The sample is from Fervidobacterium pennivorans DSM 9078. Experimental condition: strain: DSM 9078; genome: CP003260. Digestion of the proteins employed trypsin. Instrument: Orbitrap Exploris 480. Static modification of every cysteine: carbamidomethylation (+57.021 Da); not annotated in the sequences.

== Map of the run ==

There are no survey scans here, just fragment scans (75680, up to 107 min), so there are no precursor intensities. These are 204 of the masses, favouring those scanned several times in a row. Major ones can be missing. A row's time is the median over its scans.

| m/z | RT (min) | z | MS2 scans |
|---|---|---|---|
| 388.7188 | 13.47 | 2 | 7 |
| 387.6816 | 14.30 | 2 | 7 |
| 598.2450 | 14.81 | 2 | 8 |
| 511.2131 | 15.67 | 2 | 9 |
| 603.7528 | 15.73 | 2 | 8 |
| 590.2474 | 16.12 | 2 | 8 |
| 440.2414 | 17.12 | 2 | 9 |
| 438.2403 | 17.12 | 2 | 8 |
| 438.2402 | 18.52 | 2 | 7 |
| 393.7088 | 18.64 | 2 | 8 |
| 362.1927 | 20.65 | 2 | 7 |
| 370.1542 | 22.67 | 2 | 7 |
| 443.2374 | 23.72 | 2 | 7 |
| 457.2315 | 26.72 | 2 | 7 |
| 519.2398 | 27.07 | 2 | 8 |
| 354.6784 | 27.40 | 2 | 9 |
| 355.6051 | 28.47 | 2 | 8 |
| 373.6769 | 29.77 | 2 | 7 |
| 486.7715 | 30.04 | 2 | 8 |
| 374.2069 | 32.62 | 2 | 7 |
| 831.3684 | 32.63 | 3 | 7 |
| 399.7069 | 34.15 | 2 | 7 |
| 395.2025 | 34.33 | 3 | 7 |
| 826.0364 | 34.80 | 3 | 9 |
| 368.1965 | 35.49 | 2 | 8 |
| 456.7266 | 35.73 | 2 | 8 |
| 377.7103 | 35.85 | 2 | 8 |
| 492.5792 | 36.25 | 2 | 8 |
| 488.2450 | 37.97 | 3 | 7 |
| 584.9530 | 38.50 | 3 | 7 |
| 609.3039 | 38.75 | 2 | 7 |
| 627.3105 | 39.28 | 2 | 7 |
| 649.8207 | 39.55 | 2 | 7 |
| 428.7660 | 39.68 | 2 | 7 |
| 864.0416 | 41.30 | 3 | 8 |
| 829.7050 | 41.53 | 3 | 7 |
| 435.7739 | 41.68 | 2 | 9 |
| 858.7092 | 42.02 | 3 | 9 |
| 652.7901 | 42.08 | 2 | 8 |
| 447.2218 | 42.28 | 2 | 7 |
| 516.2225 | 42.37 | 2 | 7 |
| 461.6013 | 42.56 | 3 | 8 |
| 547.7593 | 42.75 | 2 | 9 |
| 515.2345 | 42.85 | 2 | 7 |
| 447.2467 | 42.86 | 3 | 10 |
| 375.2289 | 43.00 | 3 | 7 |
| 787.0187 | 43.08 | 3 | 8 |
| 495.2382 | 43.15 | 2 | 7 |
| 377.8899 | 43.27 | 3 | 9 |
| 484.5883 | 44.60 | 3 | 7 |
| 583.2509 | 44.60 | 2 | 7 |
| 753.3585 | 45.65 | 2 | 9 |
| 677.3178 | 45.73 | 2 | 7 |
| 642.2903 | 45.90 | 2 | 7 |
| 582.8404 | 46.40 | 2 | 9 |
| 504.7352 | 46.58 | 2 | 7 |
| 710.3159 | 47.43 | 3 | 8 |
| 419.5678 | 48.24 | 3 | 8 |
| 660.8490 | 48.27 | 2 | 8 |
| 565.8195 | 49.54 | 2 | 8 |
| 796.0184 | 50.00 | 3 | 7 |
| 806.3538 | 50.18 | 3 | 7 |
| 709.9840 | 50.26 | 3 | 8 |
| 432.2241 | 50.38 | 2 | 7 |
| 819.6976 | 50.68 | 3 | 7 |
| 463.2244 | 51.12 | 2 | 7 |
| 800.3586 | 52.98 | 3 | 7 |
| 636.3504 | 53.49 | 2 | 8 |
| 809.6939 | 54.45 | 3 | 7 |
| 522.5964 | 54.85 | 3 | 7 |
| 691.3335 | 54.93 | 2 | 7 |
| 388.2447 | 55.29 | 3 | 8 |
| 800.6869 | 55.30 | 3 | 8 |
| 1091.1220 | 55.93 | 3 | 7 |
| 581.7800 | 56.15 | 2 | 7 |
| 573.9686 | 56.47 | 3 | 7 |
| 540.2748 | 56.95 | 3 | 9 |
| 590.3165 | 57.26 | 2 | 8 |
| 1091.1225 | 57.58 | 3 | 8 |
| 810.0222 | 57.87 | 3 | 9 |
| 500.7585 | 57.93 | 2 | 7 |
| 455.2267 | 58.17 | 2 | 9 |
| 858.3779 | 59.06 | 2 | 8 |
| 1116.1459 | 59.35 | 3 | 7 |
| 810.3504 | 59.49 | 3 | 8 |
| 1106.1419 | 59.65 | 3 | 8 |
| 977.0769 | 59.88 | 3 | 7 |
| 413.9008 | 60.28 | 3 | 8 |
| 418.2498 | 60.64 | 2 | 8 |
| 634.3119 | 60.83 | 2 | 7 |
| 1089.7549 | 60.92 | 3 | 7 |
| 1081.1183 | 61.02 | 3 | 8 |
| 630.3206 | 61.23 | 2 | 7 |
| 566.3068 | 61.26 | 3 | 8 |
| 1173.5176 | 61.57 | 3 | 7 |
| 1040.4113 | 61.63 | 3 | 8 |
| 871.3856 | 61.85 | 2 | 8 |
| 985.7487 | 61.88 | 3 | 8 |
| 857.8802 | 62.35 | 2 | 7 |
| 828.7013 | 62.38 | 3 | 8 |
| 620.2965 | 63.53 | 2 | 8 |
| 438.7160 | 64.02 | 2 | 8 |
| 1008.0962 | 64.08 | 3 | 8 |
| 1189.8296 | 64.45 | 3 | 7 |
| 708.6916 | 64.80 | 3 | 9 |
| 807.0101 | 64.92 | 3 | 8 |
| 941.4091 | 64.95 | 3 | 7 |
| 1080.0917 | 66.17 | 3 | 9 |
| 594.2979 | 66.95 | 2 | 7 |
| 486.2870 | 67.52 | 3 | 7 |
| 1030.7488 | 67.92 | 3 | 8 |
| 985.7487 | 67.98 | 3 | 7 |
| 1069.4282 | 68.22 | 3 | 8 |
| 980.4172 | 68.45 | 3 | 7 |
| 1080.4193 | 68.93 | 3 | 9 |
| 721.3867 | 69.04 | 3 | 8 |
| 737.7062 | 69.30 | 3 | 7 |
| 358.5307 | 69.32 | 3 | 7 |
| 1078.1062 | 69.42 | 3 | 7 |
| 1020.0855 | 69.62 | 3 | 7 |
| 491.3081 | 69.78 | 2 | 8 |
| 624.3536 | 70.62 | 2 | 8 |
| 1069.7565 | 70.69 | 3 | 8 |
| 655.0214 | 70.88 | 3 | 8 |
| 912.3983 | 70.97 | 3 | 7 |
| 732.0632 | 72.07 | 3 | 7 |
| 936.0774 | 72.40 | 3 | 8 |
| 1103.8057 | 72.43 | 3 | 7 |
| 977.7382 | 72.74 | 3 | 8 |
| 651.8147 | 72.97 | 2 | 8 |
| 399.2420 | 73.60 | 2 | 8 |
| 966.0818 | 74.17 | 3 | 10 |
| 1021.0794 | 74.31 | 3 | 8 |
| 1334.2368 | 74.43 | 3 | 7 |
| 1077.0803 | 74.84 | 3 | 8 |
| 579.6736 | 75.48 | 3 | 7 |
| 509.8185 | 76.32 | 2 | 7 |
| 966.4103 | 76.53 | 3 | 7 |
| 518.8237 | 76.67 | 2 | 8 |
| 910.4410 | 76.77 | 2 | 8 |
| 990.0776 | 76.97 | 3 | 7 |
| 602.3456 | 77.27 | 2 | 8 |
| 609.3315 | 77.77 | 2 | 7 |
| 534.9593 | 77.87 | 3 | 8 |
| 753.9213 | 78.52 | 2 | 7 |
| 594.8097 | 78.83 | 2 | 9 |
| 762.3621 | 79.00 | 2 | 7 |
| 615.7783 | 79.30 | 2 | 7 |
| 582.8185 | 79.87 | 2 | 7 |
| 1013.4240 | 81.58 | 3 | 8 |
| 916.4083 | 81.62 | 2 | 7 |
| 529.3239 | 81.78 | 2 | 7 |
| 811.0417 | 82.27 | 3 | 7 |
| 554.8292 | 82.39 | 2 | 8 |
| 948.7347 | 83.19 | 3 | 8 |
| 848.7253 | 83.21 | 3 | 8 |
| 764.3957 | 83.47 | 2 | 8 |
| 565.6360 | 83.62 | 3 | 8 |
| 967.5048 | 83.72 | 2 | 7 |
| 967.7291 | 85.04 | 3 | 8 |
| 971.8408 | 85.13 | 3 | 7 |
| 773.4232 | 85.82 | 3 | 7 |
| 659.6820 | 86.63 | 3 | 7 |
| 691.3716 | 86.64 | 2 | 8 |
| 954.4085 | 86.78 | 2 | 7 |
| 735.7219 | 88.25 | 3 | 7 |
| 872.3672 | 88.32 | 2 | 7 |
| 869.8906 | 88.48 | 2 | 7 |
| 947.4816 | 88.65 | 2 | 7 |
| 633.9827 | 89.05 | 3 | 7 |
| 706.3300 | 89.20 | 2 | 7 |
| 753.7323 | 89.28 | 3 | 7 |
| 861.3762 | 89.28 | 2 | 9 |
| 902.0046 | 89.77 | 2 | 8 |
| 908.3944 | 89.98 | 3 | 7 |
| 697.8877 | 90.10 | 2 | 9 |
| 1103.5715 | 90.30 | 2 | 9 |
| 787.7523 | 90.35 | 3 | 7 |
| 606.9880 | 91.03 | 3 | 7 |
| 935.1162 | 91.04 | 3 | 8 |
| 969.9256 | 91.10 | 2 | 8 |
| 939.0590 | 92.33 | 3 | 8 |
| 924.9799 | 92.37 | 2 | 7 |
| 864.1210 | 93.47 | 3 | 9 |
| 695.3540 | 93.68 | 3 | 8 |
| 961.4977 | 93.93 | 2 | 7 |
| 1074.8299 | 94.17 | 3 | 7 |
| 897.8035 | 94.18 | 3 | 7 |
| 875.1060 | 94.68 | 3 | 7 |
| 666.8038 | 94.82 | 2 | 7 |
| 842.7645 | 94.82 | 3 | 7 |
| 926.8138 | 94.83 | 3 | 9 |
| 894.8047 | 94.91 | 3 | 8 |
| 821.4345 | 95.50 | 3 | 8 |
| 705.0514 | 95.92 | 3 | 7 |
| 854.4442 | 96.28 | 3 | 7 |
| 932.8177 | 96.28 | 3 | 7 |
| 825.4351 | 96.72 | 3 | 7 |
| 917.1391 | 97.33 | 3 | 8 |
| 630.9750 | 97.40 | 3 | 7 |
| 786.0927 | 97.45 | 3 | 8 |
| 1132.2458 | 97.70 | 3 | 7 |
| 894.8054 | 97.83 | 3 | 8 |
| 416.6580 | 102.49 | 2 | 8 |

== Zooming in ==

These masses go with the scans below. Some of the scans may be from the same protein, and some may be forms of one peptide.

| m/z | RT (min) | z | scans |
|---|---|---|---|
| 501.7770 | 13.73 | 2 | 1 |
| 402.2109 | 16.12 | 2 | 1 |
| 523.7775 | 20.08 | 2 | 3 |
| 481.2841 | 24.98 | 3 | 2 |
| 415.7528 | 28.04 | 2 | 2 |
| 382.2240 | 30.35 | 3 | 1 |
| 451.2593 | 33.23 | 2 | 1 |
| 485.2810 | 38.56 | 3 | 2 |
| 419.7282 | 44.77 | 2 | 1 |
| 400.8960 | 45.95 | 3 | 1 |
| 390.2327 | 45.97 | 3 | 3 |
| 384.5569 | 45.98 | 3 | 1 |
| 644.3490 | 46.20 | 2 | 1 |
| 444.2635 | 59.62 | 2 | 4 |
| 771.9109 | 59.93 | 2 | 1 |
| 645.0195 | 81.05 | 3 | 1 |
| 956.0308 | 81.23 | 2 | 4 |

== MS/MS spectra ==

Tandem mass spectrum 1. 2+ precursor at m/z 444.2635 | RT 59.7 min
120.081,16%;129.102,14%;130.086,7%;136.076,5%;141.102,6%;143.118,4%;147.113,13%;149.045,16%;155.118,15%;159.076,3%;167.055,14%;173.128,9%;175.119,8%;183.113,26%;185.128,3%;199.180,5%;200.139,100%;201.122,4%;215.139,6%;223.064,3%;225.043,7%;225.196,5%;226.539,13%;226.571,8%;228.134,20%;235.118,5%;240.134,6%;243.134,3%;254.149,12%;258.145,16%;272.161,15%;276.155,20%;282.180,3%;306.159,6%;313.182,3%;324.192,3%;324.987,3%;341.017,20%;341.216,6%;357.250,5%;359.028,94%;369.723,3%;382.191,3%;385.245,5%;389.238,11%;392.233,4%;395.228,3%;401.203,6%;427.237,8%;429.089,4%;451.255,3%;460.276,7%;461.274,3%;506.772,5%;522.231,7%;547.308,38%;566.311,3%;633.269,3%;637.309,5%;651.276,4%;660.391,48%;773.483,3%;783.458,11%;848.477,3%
Peptide: NLLSAIEK
Estimated confidence: 0.99
Also possible: nothing close
Peak assignments: 147.113 [y1], 276.155 [y2], 389.238 [y3], 460.276 [y4], 547.308 [y5], 660.391 [y6], 773.483 [y7], 228.134 [b2], 341.216 [b3], 129.102 [y1-H2O], 130.086 [y1-NH3], 258.145 [y2-H2O], 324.192 [b3-NH3], 200.139 [a2], 254.149 [internal-LSA-H2O], 272.161 [internal-LSA], 385.245 [internal-LLSA], 401.203 [internal-SAIE]

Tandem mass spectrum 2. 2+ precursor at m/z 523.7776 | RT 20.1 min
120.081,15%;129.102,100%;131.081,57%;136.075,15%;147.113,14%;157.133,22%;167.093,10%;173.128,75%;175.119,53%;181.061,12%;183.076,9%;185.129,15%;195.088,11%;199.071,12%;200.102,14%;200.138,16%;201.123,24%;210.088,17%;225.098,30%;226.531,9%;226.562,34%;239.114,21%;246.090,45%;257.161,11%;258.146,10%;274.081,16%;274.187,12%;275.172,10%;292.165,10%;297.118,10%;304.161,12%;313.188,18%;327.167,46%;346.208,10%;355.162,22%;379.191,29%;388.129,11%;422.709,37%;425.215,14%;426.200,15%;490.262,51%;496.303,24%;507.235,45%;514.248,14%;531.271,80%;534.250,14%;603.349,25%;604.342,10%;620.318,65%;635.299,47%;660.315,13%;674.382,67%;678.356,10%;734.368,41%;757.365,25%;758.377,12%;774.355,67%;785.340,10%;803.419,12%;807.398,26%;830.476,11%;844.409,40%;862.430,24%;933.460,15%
Peptide: LAQVTTEER
Estimated confidence: 0.99
Also possible: nothing close
Peak assignments: 175.119 [y1], 304.161 [y2], 534.250 [y4], 635.299 [y5], 734.368 [y6], 862.430 [y7], 933.460 [y8], 185.129 [b2], 313.188 [b3], 844.409 [y7-H2O], 422.709 [y7-H2O(2+)], 157.133 [a2]

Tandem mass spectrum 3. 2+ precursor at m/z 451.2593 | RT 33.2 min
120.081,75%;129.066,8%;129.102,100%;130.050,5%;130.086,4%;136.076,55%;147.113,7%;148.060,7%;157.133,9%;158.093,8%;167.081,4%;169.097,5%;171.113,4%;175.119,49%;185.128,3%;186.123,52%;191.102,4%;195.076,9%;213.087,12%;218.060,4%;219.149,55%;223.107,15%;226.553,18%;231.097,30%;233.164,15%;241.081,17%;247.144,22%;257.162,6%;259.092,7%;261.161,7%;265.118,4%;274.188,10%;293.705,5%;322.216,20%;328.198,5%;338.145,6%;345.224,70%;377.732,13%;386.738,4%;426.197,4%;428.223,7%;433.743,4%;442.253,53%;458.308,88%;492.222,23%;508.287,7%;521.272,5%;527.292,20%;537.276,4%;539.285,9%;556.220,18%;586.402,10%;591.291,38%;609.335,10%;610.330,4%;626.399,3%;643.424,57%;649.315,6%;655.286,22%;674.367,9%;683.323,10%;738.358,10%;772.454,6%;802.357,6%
Peptide: EEGKIAVR
Estimated confidence: 0.99
Also possible: nothing close
Peak assignments: 175.119 [y1], 274.188 [y2], 345.224 [y3], 458.308 [y4], 586.402 [y5], 293.705 [y5(2+)], 643.424 [y6], 322.216 [y6(2+)], 386.738 [y7(2+)], 259.092 [b2], 158.093 [y1-NH3], 257.162 [y2-NH3], 328.198 [y3-NH3], 626.399 [y6-NH3], 377.732 [y7-H2O(2+)], 241.081 [b2-H2O], 426.197 [b4-H2O], 539.285 [b5-H2O], 231.097 [a2], 442.253 [prec-H2O(2+)], 157.133 [internal-IA-CO], 171.113 [internal-AV], 185.128 [internal-IA], 186.123 [internal-GK]

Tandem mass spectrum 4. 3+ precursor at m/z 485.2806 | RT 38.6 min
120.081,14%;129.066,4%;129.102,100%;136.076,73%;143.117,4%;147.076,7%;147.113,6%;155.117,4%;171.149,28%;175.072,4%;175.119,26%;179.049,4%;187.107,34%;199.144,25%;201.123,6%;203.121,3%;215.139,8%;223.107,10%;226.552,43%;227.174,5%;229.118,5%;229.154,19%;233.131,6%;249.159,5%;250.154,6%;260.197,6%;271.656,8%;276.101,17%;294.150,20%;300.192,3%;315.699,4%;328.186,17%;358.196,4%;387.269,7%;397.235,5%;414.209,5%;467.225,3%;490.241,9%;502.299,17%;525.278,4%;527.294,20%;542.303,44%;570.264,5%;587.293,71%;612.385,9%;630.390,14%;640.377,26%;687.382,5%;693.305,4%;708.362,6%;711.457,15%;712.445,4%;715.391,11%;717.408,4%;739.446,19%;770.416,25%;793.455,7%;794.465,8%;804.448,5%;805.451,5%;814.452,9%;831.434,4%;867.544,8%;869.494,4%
Peptide: ERQLIVKPWER
Estimated confidence: 0.99
Also possible: nothing close
Peak assignments: 175.119 [y1], 490.241 [y3], 587.293 [y4], 294.150 [y4(2+)], 715.391 [y5], 358.196 [y5(2+)], 814.452 [y6], 414.209 [b3], 527.294 [b4], 640.377 [b5], 739.446 [b6], 867.544 [b7], 570.264 [y4-NH3], 612.385 [a5]

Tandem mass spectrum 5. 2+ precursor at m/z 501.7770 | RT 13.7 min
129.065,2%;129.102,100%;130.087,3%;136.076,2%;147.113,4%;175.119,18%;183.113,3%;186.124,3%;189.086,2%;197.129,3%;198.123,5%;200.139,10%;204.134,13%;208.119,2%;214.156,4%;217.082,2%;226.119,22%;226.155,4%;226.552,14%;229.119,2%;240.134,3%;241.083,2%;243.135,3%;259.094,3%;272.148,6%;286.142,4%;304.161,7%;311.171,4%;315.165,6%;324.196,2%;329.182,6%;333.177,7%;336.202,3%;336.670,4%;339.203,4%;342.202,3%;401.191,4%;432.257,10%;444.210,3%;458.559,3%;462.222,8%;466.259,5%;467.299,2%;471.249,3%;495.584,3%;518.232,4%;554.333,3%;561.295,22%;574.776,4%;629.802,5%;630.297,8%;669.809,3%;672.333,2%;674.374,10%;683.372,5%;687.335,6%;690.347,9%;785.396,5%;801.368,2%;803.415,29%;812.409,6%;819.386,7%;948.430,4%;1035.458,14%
Peptide: AKEIVEEGK
Estimated confidence: 0.99
Also possible: nothing close
Peak assignments: 147.113 [y1], 204.134 [y2], 333.177 [y3], 462.222 [y4], 561.295 [y5], 674.374 [y6], 803.415 [y7], 466.259 [y8(2+)], 200.139 [b2], 329.182 [b3], 129.102 [y1-H2O], 130.087 [y1-NH3], 186.124 [y2-H2O], 315.165 [y3-H2O], 444.210 [y4-H2O], 785.396 [y7-H2O], 183.113 [b2-NH3], 311.171 [b3-H2O], 342.202 [internal-EIV]

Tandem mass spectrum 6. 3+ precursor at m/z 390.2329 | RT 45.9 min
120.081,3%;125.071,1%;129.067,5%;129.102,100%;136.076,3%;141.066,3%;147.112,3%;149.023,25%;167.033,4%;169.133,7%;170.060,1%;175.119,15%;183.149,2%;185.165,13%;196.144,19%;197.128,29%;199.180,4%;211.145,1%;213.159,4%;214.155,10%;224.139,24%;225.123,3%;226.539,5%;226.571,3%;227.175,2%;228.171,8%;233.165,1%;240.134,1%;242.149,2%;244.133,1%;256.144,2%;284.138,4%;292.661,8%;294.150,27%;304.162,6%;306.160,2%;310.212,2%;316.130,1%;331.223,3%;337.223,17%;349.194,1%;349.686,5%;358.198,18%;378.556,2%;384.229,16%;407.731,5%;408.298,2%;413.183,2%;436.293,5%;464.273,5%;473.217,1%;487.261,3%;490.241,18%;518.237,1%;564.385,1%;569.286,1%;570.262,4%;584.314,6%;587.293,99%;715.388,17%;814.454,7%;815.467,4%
Compared with scan 4, this peptide measures about 285.14 Da lighter. The peaks in common include that scan's y1, y3, y4, y4(2+), y5, y5(2+) and y6. Moved by the same mass: scan 4's b4 to 242.149 (b2 here).
Peptide: QLIVKPWER
Estimated confidence: 0.99
Also possible: nothing close
Peak assignments: 175.119 [y1], 304.162 [y2], 490.241 [y3], 587.293 [y4], 294.150 [y4(2+)], 715.388 [y5], 358.198 [y5(2+)], 814.454 [y6], 407.731 [y6(2+)], 464.273 [y7(2+)], 242.149 [b2], 473.217 [y3-NH3], 569.286 [y4-H2O], 570.262 [y4-NH3], 349.194 [y5-H2O(2+)], 349.686 [y5-NH3(2+)], 224.139 [b2-H2O], 225.123 [b2-NH3], 337.223 [b3-H2O], 436.293 [b4-H2O], 564.385 [b5-H2O], 331.223 [b6-H2O(2+)], 214.155 [a2], 384.229 [prec-H2O(3+)], 185.165 [internal-IV-CO], 199.180 [internal-LI-CO], 213.159 [internal-IV], 227.175 [internal-LI], 228.171 [internal-VK], 256.144 [internal-PW-CO], 284.138 [internal-PW], 316.130 [internal-WE], 413.183 [internal-PWE]

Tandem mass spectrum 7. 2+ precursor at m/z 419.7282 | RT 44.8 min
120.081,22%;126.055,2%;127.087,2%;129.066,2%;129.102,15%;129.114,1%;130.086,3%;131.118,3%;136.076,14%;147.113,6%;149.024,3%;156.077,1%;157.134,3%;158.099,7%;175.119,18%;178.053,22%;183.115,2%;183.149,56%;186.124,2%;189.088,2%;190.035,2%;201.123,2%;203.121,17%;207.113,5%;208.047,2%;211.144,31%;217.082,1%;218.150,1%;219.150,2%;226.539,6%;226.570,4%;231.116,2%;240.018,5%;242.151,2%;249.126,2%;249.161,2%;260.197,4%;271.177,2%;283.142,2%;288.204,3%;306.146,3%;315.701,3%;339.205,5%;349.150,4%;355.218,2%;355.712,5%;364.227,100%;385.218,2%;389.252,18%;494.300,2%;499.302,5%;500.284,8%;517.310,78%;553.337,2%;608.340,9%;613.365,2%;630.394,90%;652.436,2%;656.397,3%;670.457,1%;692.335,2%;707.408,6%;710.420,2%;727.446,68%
Peptide: MVNSFLK
Estimated confidence: 0.90
Also possible: nothing close
Peak assignments: 147.113 [y1], 260.197 [y2], 494.300 [y4], 608.340 [y5], 707.408 [y6], 231.116 [b2], 129.102 [y1-H2O], 130.086 [y1-NH3], 389.252 [y3-H2O], 203.121 [a2], 120.081 [Imm-F]

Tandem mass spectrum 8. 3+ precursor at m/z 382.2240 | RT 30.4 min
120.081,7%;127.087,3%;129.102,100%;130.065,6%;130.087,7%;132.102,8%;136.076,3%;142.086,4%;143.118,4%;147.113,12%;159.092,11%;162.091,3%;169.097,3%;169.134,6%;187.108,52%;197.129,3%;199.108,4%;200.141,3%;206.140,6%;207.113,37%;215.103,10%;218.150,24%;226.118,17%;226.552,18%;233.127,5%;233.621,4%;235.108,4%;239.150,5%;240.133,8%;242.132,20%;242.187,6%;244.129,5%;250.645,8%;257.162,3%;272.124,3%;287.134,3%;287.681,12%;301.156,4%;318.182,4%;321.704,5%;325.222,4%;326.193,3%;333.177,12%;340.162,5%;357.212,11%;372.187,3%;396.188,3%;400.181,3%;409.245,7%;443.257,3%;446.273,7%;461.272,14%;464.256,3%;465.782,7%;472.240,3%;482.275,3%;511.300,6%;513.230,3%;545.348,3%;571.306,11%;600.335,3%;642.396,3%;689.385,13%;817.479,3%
Peptide: DVLKDIKDAK
Estimated confidence: 0.99
Also possible: nothing close
Peak assignments: 147.113 [y1], 218.150 [y2], 333.177 [y3], 461.272 [y4], 287.681 [y5(2+)], 689.385 [y6], 817.479 [y7], 409.245 [y7(2+)], 465.782 [y8(2+)], 215.103 [b2], 571.306 [b5], 464.256 [b8(2+)], 129.102 [y1-H2O], 130.087 [y1-NH3], 200.141 [y2-H2O], 443.257 [y4-H2O], 187.108 [a2], 357.212 [internal-LKD], 472.240 [internal-DIKD]

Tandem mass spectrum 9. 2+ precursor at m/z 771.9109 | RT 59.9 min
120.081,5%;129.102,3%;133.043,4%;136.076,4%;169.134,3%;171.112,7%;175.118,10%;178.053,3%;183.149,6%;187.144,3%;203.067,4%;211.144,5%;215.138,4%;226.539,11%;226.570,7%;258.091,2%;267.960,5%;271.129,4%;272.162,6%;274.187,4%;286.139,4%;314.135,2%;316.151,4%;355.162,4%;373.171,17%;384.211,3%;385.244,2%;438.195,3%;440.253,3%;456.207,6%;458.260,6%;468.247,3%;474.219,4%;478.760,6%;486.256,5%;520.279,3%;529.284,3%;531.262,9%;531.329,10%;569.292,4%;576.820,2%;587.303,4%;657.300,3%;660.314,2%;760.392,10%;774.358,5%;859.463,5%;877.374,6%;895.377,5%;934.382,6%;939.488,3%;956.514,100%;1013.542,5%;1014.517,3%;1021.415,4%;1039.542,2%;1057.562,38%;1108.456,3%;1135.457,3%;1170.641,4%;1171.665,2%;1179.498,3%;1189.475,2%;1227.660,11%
Peptide: SDLGLTPVNDGTVVR
Estimated confidence: 0.99
Also possible: nothing close
Peak assignments: 175.118 [y1], 274.187 [y2], 531.329 [y5], 760.392 [y7], 859.463 [y8], 956.514 [y9], 478.760 [y9(2+)], 1057.562 [y10], 529.284 [y10(2+)], 1170.641 [y11], 1227.660 [y12], 203.067 [b2], 316.151 [b3], 373.171 [b4], 486.256 [b5], 587.303 [b6], 939.488 [y9-NH3], 1039.542 [y10-H2O], 520.279 [y10-H2O(2+)], 576.820 [y11-H2O(2+)], 355.162 [b4-H2O], 468.247 [b5-H2O], 569.292 [b6-H2O], 458.260 [a5], 171.112 [internal-LG], 187.144 [internal-LT-CO], 215.138 [internal-LT], 272.162 [internal-GLT], 286.139 [internal-DLG], 385.244 [internal-LGLT]

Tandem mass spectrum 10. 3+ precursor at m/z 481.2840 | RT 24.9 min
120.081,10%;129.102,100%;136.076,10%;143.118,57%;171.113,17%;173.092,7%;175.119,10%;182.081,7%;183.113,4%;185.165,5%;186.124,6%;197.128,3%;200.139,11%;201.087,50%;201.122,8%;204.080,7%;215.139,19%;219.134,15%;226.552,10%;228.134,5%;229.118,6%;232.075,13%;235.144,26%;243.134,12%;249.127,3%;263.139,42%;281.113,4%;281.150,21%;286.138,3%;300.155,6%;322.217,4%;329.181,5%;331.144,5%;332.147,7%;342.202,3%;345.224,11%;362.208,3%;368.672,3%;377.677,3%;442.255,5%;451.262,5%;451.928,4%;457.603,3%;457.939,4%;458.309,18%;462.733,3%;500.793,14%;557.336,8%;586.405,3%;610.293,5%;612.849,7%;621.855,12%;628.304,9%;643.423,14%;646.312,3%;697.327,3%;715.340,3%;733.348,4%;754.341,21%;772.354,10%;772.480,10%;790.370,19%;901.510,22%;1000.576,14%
Relative to scan 5, the neutral mass is about 439.29 Da heavier. Shared peaks include scan 5's b2 and b3. Shifted by that mass: that scan's y1 to 586.405 (y5 here), y2 to 643.423 (y6 here), y4 to 901.510 (y8 here), y5 to 1000.576 (y9 here).
Peptide: AKEIVEEGKIAVR
Estimated confidence: 0.99
Also possible: nothing close
Peak assignments: 175.119 [y1], 345.224 [y3], 458.309 [y4], 586.405 [y5], 643.423 [y6], 322.217 [y6(2+)], 901.510 [y8], 451.262 [y8(2+)], 1000.576 [y9], 500.793 [y9(2+)], 557.336 [y10(2+)], 621.855 [y11(2+)], 457.603 [y12(3+)], 200.139 [b2], 329.181 [b3], 442.255 [y8-H2O(2+)], 612.849 [y11-H2O(2+)], 183.113 [b2-NH3], 342.202 [internal-EIV], 457.939 [y12(3+)+i]

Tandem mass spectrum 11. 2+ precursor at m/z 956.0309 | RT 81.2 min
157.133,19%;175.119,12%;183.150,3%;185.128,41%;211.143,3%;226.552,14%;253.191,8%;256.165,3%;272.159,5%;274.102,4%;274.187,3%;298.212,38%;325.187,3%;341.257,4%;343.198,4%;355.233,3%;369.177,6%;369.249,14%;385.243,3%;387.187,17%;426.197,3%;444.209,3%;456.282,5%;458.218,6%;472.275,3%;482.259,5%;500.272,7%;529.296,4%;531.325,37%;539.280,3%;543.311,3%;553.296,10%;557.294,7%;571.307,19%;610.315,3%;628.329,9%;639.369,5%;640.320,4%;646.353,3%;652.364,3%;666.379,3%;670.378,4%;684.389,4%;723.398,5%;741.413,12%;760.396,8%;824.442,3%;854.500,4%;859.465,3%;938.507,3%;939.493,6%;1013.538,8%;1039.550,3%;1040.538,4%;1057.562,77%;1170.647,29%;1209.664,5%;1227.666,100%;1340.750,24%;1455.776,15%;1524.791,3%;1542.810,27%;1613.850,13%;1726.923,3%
Relative to scan 9, the neutral mass is about 368.24 Da heavier. Shared peaks include scan 9's y1, y2, y5, y7, y8, y10, y11 and y12. Moved by the same mass: scan 9's b2 to 571.307 (b6 here), b3 to 684.389 (b7 here), b4 to 741.413 (b8 here), b5 to 854.500 (b9 here).
Peptide: AILASDLGLTPVNDGTVVR
Estimated confidence: 0.99
Also possible: nothing close
Peak assignments: 175.119 [y1], 274.187 [y2], 531.325 [y5], 646.353 [y6], 760.396 [y7], 859.465 [y8], 1057.562 [y10], 1170.647 [y11], 1227.666 [y12], 1340.750 [y13], 1455.776 [y14], 1542.810 [y15], 1613.850 [y16], 1726.923 [y17], 185.128 [b2], 298.212 [b3], 369.249 [b4], 456.282 [b5], 571.307 [b6], 684.389 [b7], 741.413 [b8], 854.500 [b9], 938.507 [y9-H2O], 939.493 [y9-NH3], 1039.550 [y10-H2O], 1040.538 [y10-NH3], 1209.664 [y12-H2O], 1524.791 [y15-H2O], 553.296 [b6-H2O], 666.379 [b7-H2O], 723.398 [b8-H2O], 157.133 [a2], 341.257 [a4], 543.311 [a6], 272.159 [internal-LAS], 274.102 [internal-ASD], 385.243 [internal-ILAS], 387.187 [internal-LASD], 426.197 [internal-PVND]

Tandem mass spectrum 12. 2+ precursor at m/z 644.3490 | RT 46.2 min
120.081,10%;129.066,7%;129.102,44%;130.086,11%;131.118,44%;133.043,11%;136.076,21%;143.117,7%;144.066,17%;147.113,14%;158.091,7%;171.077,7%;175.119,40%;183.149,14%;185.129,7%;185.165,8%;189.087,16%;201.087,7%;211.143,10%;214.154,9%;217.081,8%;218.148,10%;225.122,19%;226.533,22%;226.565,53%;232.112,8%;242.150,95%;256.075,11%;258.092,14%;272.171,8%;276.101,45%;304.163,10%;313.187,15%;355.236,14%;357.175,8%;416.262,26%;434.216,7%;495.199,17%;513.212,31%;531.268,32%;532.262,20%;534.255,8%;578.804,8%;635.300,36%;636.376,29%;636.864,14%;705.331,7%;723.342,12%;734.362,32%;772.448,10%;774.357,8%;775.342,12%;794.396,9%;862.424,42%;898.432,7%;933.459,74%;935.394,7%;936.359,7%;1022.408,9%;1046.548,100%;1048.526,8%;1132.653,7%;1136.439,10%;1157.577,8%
Relative to scan 2, the neutral mass is about 241.14 Da heavier. The peaks in common include that scan's y1, y2, y4, y5, y6, y7 and y8.
Peptide: LQLAQVTTEER
Estimated confidence: 0.99
Also possible: nothing close
Peak assignments: 175.119 [y1], 304.163 [y2], 534.255 [y4], 635.300 [y5], 734.362 [y6], 862.424 [y7], 933.459 [y8], 1046.548 [y9], 242.150 [b2], 355.236 [b3], 158.091 [y1-NH3], 1157.577 [y10-NH3], 578.804 [y10-H2O(2+)], 225.122 [b2-NH3], 636.376 [b6-NH3], 214.154 [a2], 185.129 [internal-LA], 313.187 [internal-QLA]

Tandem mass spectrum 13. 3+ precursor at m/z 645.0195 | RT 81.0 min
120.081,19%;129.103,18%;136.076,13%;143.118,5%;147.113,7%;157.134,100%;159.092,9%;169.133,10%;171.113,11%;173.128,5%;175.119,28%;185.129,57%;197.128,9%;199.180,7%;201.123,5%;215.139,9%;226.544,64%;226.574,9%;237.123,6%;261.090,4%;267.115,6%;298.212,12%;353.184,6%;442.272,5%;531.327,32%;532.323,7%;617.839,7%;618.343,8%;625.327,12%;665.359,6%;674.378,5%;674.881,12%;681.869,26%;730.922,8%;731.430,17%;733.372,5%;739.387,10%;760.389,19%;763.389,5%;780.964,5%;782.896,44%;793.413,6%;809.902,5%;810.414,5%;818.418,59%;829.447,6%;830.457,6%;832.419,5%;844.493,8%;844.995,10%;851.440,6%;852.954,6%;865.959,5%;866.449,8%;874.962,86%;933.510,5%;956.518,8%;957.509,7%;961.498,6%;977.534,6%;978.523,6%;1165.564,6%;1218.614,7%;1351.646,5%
Peptide: not identified

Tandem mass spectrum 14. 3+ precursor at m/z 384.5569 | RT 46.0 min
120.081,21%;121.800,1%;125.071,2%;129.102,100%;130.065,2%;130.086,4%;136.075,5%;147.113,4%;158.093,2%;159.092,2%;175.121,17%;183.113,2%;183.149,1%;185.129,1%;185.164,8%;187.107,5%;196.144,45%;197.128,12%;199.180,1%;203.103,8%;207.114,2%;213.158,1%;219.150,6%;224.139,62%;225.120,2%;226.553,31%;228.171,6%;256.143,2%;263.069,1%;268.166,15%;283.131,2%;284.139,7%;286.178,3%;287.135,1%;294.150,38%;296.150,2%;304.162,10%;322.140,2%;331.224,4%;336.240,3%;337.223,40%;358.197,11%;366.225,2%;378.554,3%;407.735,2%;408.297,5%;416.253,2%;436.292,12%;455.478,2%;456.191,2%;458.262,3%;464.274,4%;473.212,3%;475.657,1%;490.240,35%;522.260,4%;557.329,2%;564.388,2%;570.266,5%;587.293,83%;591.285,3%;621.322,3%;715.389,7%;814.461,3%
Compared with scan 6, this peptide measures about 17.03 Da lighter. The peaks in common include scan 6's y3, y4, y4(2+), y5, y5(2+), y6, y6(2+) and y7(2+). Shifted by that mass: that scan's b2 to 225.120.
Peptide: [Gln->pyro-Glu]-QLIVKPWER
Estimated confidence: 0.99
Also possible: nothing close
Peak assignments: 175.121 [y1], 304.162 [y2], 490.240 [y3], 587.293 [y4], 294.150 [y4(2+)], 715.389 [y5], 358.197 [y5(2+)], 814.461 [y6], 407.735 [y6(2+)], 464.274 [y7(2+)], 225.120 [b2], 158.093 [y1-NH3], 287.135 [y2-NH3], 473.212 [y3-NH3], 570.266 [y4-NH3], 207.114 [b2-H2O], 197.128 [a2], 378.554 [prec-H2O(3+)], 159.092 [Imm-W]

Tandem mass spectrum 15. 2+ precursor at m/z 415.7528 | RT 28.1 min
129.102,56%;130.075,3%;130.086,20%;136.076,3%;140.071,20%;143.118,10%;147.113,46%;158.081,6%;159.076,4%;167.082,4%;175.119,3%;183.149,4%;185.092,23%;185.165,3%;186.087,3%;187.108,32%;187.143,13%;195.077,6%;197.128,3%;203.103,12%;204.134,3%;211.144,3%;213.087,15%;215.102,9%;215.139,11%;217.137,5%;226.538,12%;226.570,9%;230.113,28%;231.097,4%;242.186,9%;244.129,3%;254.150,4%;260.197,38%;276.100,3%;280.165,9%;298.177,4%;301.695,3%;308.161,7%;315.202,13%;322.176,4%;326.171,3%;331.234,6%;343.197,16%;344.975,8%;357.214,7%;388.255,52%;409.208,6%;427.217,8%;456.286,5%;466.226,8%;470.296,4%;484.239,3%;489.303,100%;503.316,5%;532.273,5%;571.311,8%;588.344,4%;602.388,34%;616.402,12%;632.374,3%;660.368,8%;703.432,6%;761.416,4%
Compared with scan 8, this peptide measures about 314.16 Da lighter. Recurring here: that scan's b2, b5 and y1. Shifted by that mass: that scan's y7 to 503.316 (y4 here).
Peptide: DVLKDIK
Estimated confidence: 0.90
Also possible: nothing close
Peak assignments: 147.113 [y1], 260.197 [y2], 503.316 [y4], 616.402 [y5], 215.102 [b2], 456.286 [b4], 571.311 [b5], 129.102 [y1-H2O], 130.086 [y1-NH3], 242.186 [y2-H2O], 357.214 [y3-H2O], 187.108 [a2], 470.296 [internal-LKDI]
Probably co-isolated: ETITGAIK [z=2] - 231.097 [b2], 331.234 [y3], 388.255 [y4], 489.303 [y5], 602.388 [y6], 703.432 [y7]

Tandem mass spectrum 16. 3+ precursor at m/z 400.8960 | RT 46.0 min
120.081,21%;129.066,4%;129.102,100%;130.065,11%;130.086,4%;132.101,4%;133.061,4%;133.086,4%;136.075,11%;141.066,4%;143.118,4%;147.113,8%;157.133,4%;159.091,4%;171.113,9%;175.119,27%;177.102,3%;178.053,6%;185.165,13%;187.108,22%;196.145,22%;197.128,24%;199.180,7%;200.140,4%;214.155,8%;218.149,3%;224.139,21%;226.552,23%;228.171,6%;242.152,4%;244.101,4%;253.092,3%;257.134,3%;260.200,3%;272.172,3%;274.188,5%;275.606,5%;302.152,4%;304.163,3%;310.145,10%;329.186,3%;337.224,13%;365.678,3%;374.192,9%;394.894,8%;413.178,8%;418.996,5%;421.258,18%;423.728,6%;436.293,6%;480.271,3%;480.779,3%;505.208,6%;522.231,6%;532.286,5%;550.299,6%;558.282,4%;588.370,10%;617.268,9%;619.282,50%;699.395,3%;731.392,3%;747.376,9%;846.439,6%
Relative to scan 6, this peptide measures about 31.99 Da heavier. Shared peaks include scan 6's b2, y1 and y2. Moved by the same mass, divided by the ion's charge: scan 6's y3 to 522.231, y4 to 619.282, y4(2+) to 310.145, y5 to 747.376, y5(2+) to 374.192.
Peptide: QLIVKPW[Dioxidation]ER
Estimated confidence: 0.90
Also possible: nothing close
Peak assignments: 175.119 [y1], 304.163 [y2], 522.231 [y3], 619.282 [y4], 310.145 [y4(2+)], 747.376 [y5], 374.192 [y5(2+)], 846.439 [y6], 423.728 [y6(2+)], 480.271 [y7(2+)], 242.152 [b2], 505.208 [y3-NH3], 365.678 [y5-NH3(2+)], 224.139 [b2-H2O], 337.224 [b3-H2O], 436.293 [b4-H2O], 214.155 [a2], 394.894 [prec-H2O(3+)], 159.091 [Imm-W]

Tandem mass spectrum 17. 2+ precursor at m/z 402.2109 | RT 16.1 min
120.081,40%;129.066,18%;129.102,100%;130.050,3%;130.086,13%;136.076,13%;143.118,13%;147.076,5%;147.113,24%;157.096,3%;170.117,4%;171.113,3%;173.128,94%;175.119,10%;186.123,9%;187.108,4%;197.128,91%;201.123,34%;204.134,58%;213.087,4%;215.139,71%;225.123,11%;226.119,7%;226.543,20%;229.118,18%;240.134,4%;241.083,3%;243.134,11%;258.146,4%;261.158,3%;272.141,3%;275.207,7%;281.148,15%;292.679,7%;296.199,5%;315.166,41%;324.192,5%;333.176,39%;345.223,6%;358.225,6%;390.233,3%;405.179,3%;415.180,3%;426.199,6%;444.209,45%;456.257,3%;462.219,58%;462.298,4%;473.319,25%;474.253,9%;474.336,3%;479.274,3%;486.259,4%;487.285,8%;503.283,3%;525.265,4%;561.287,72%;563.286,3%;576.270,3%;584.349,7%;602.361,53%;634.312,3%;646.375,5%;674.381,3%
Relative to scan 5, this peptide measures about 199.13 Da lighter. Shared peaks include that scan's y1, y2, y3, y4 and y5.
Peptide: EIVEEGK
Estimated confidence: 0.98
Also possible: nothing close
Peak assignments: 147.113 [y1], 204.134 [y2], 333.176 [y3], 462.219 [y4], 561.287 [y5], 281.148 [y5(2+)], 243.134 [b2], 129.102 [y1-H2O], 130.086 [y1-NH3], 186.123 [y2-H2O], 187.108 [y2-NH3], 315.166 [y3-H2O], 444.209 [y4-H2O], 272.141 [y5-H2O(2+)], 225.123 [b2-H2O], 324.192 [b3-H2O], 215.139 [a2], 201.123 [internal-VE-CO], 229.118 [internal-VE], 415.180 [internal-VEEG]

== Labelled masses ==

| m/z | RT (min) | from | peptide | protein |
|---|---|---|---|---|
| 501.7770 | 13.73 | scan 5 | AKEIVEEGK | frr |
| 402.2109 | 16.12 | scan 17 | EIVEEGK | frr |
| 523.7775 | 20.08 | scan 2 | LAQVTTEER | frr |
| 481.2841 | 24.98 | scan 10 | AKEIVEEGKIAVR | frr |
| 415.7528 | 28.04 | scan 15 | DVLKDIK | frr |
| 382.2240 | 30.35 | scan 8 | DVLKDIKDAK | frr |
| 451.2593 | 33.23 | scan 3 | EEGKIAVR | frr |
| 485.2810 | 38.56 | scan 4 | ERQLIVKPWER | frr |
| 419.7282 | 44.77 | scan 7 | MVNSFLK | frr |
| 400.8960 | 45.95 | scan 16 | QLIVKPW[Dioxidation]ER | frr |
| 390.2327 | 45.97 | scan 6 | QLIVKPWER | frr |
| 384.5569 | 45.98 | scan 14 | [Gln->pyro-Glu]-QLIVKPWER | frr |
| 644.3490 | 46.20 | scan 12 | LQLAQVTTEER | frr |
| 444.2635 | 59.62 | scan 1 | NLLSAIEK | frr |
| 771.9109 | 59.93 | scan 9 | SDLGLTPVNDGTVVR | frr |
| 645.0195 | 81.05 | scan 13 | unknown | - |
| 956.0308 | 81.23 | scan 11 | AILASDLGLTPVNDGTVVR | frr |

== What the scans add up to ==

- Scans 1, 2, 3, 4, 5, 6, 7, 8, 9, 10, 11, 12, 14, 15, 16 and 17: 14 peptides of Ribosome-recycling factor (frr, H9U9N7). These scans cover residues 1-7, 52-98, 116-128 and 133-142 of its 184 residues.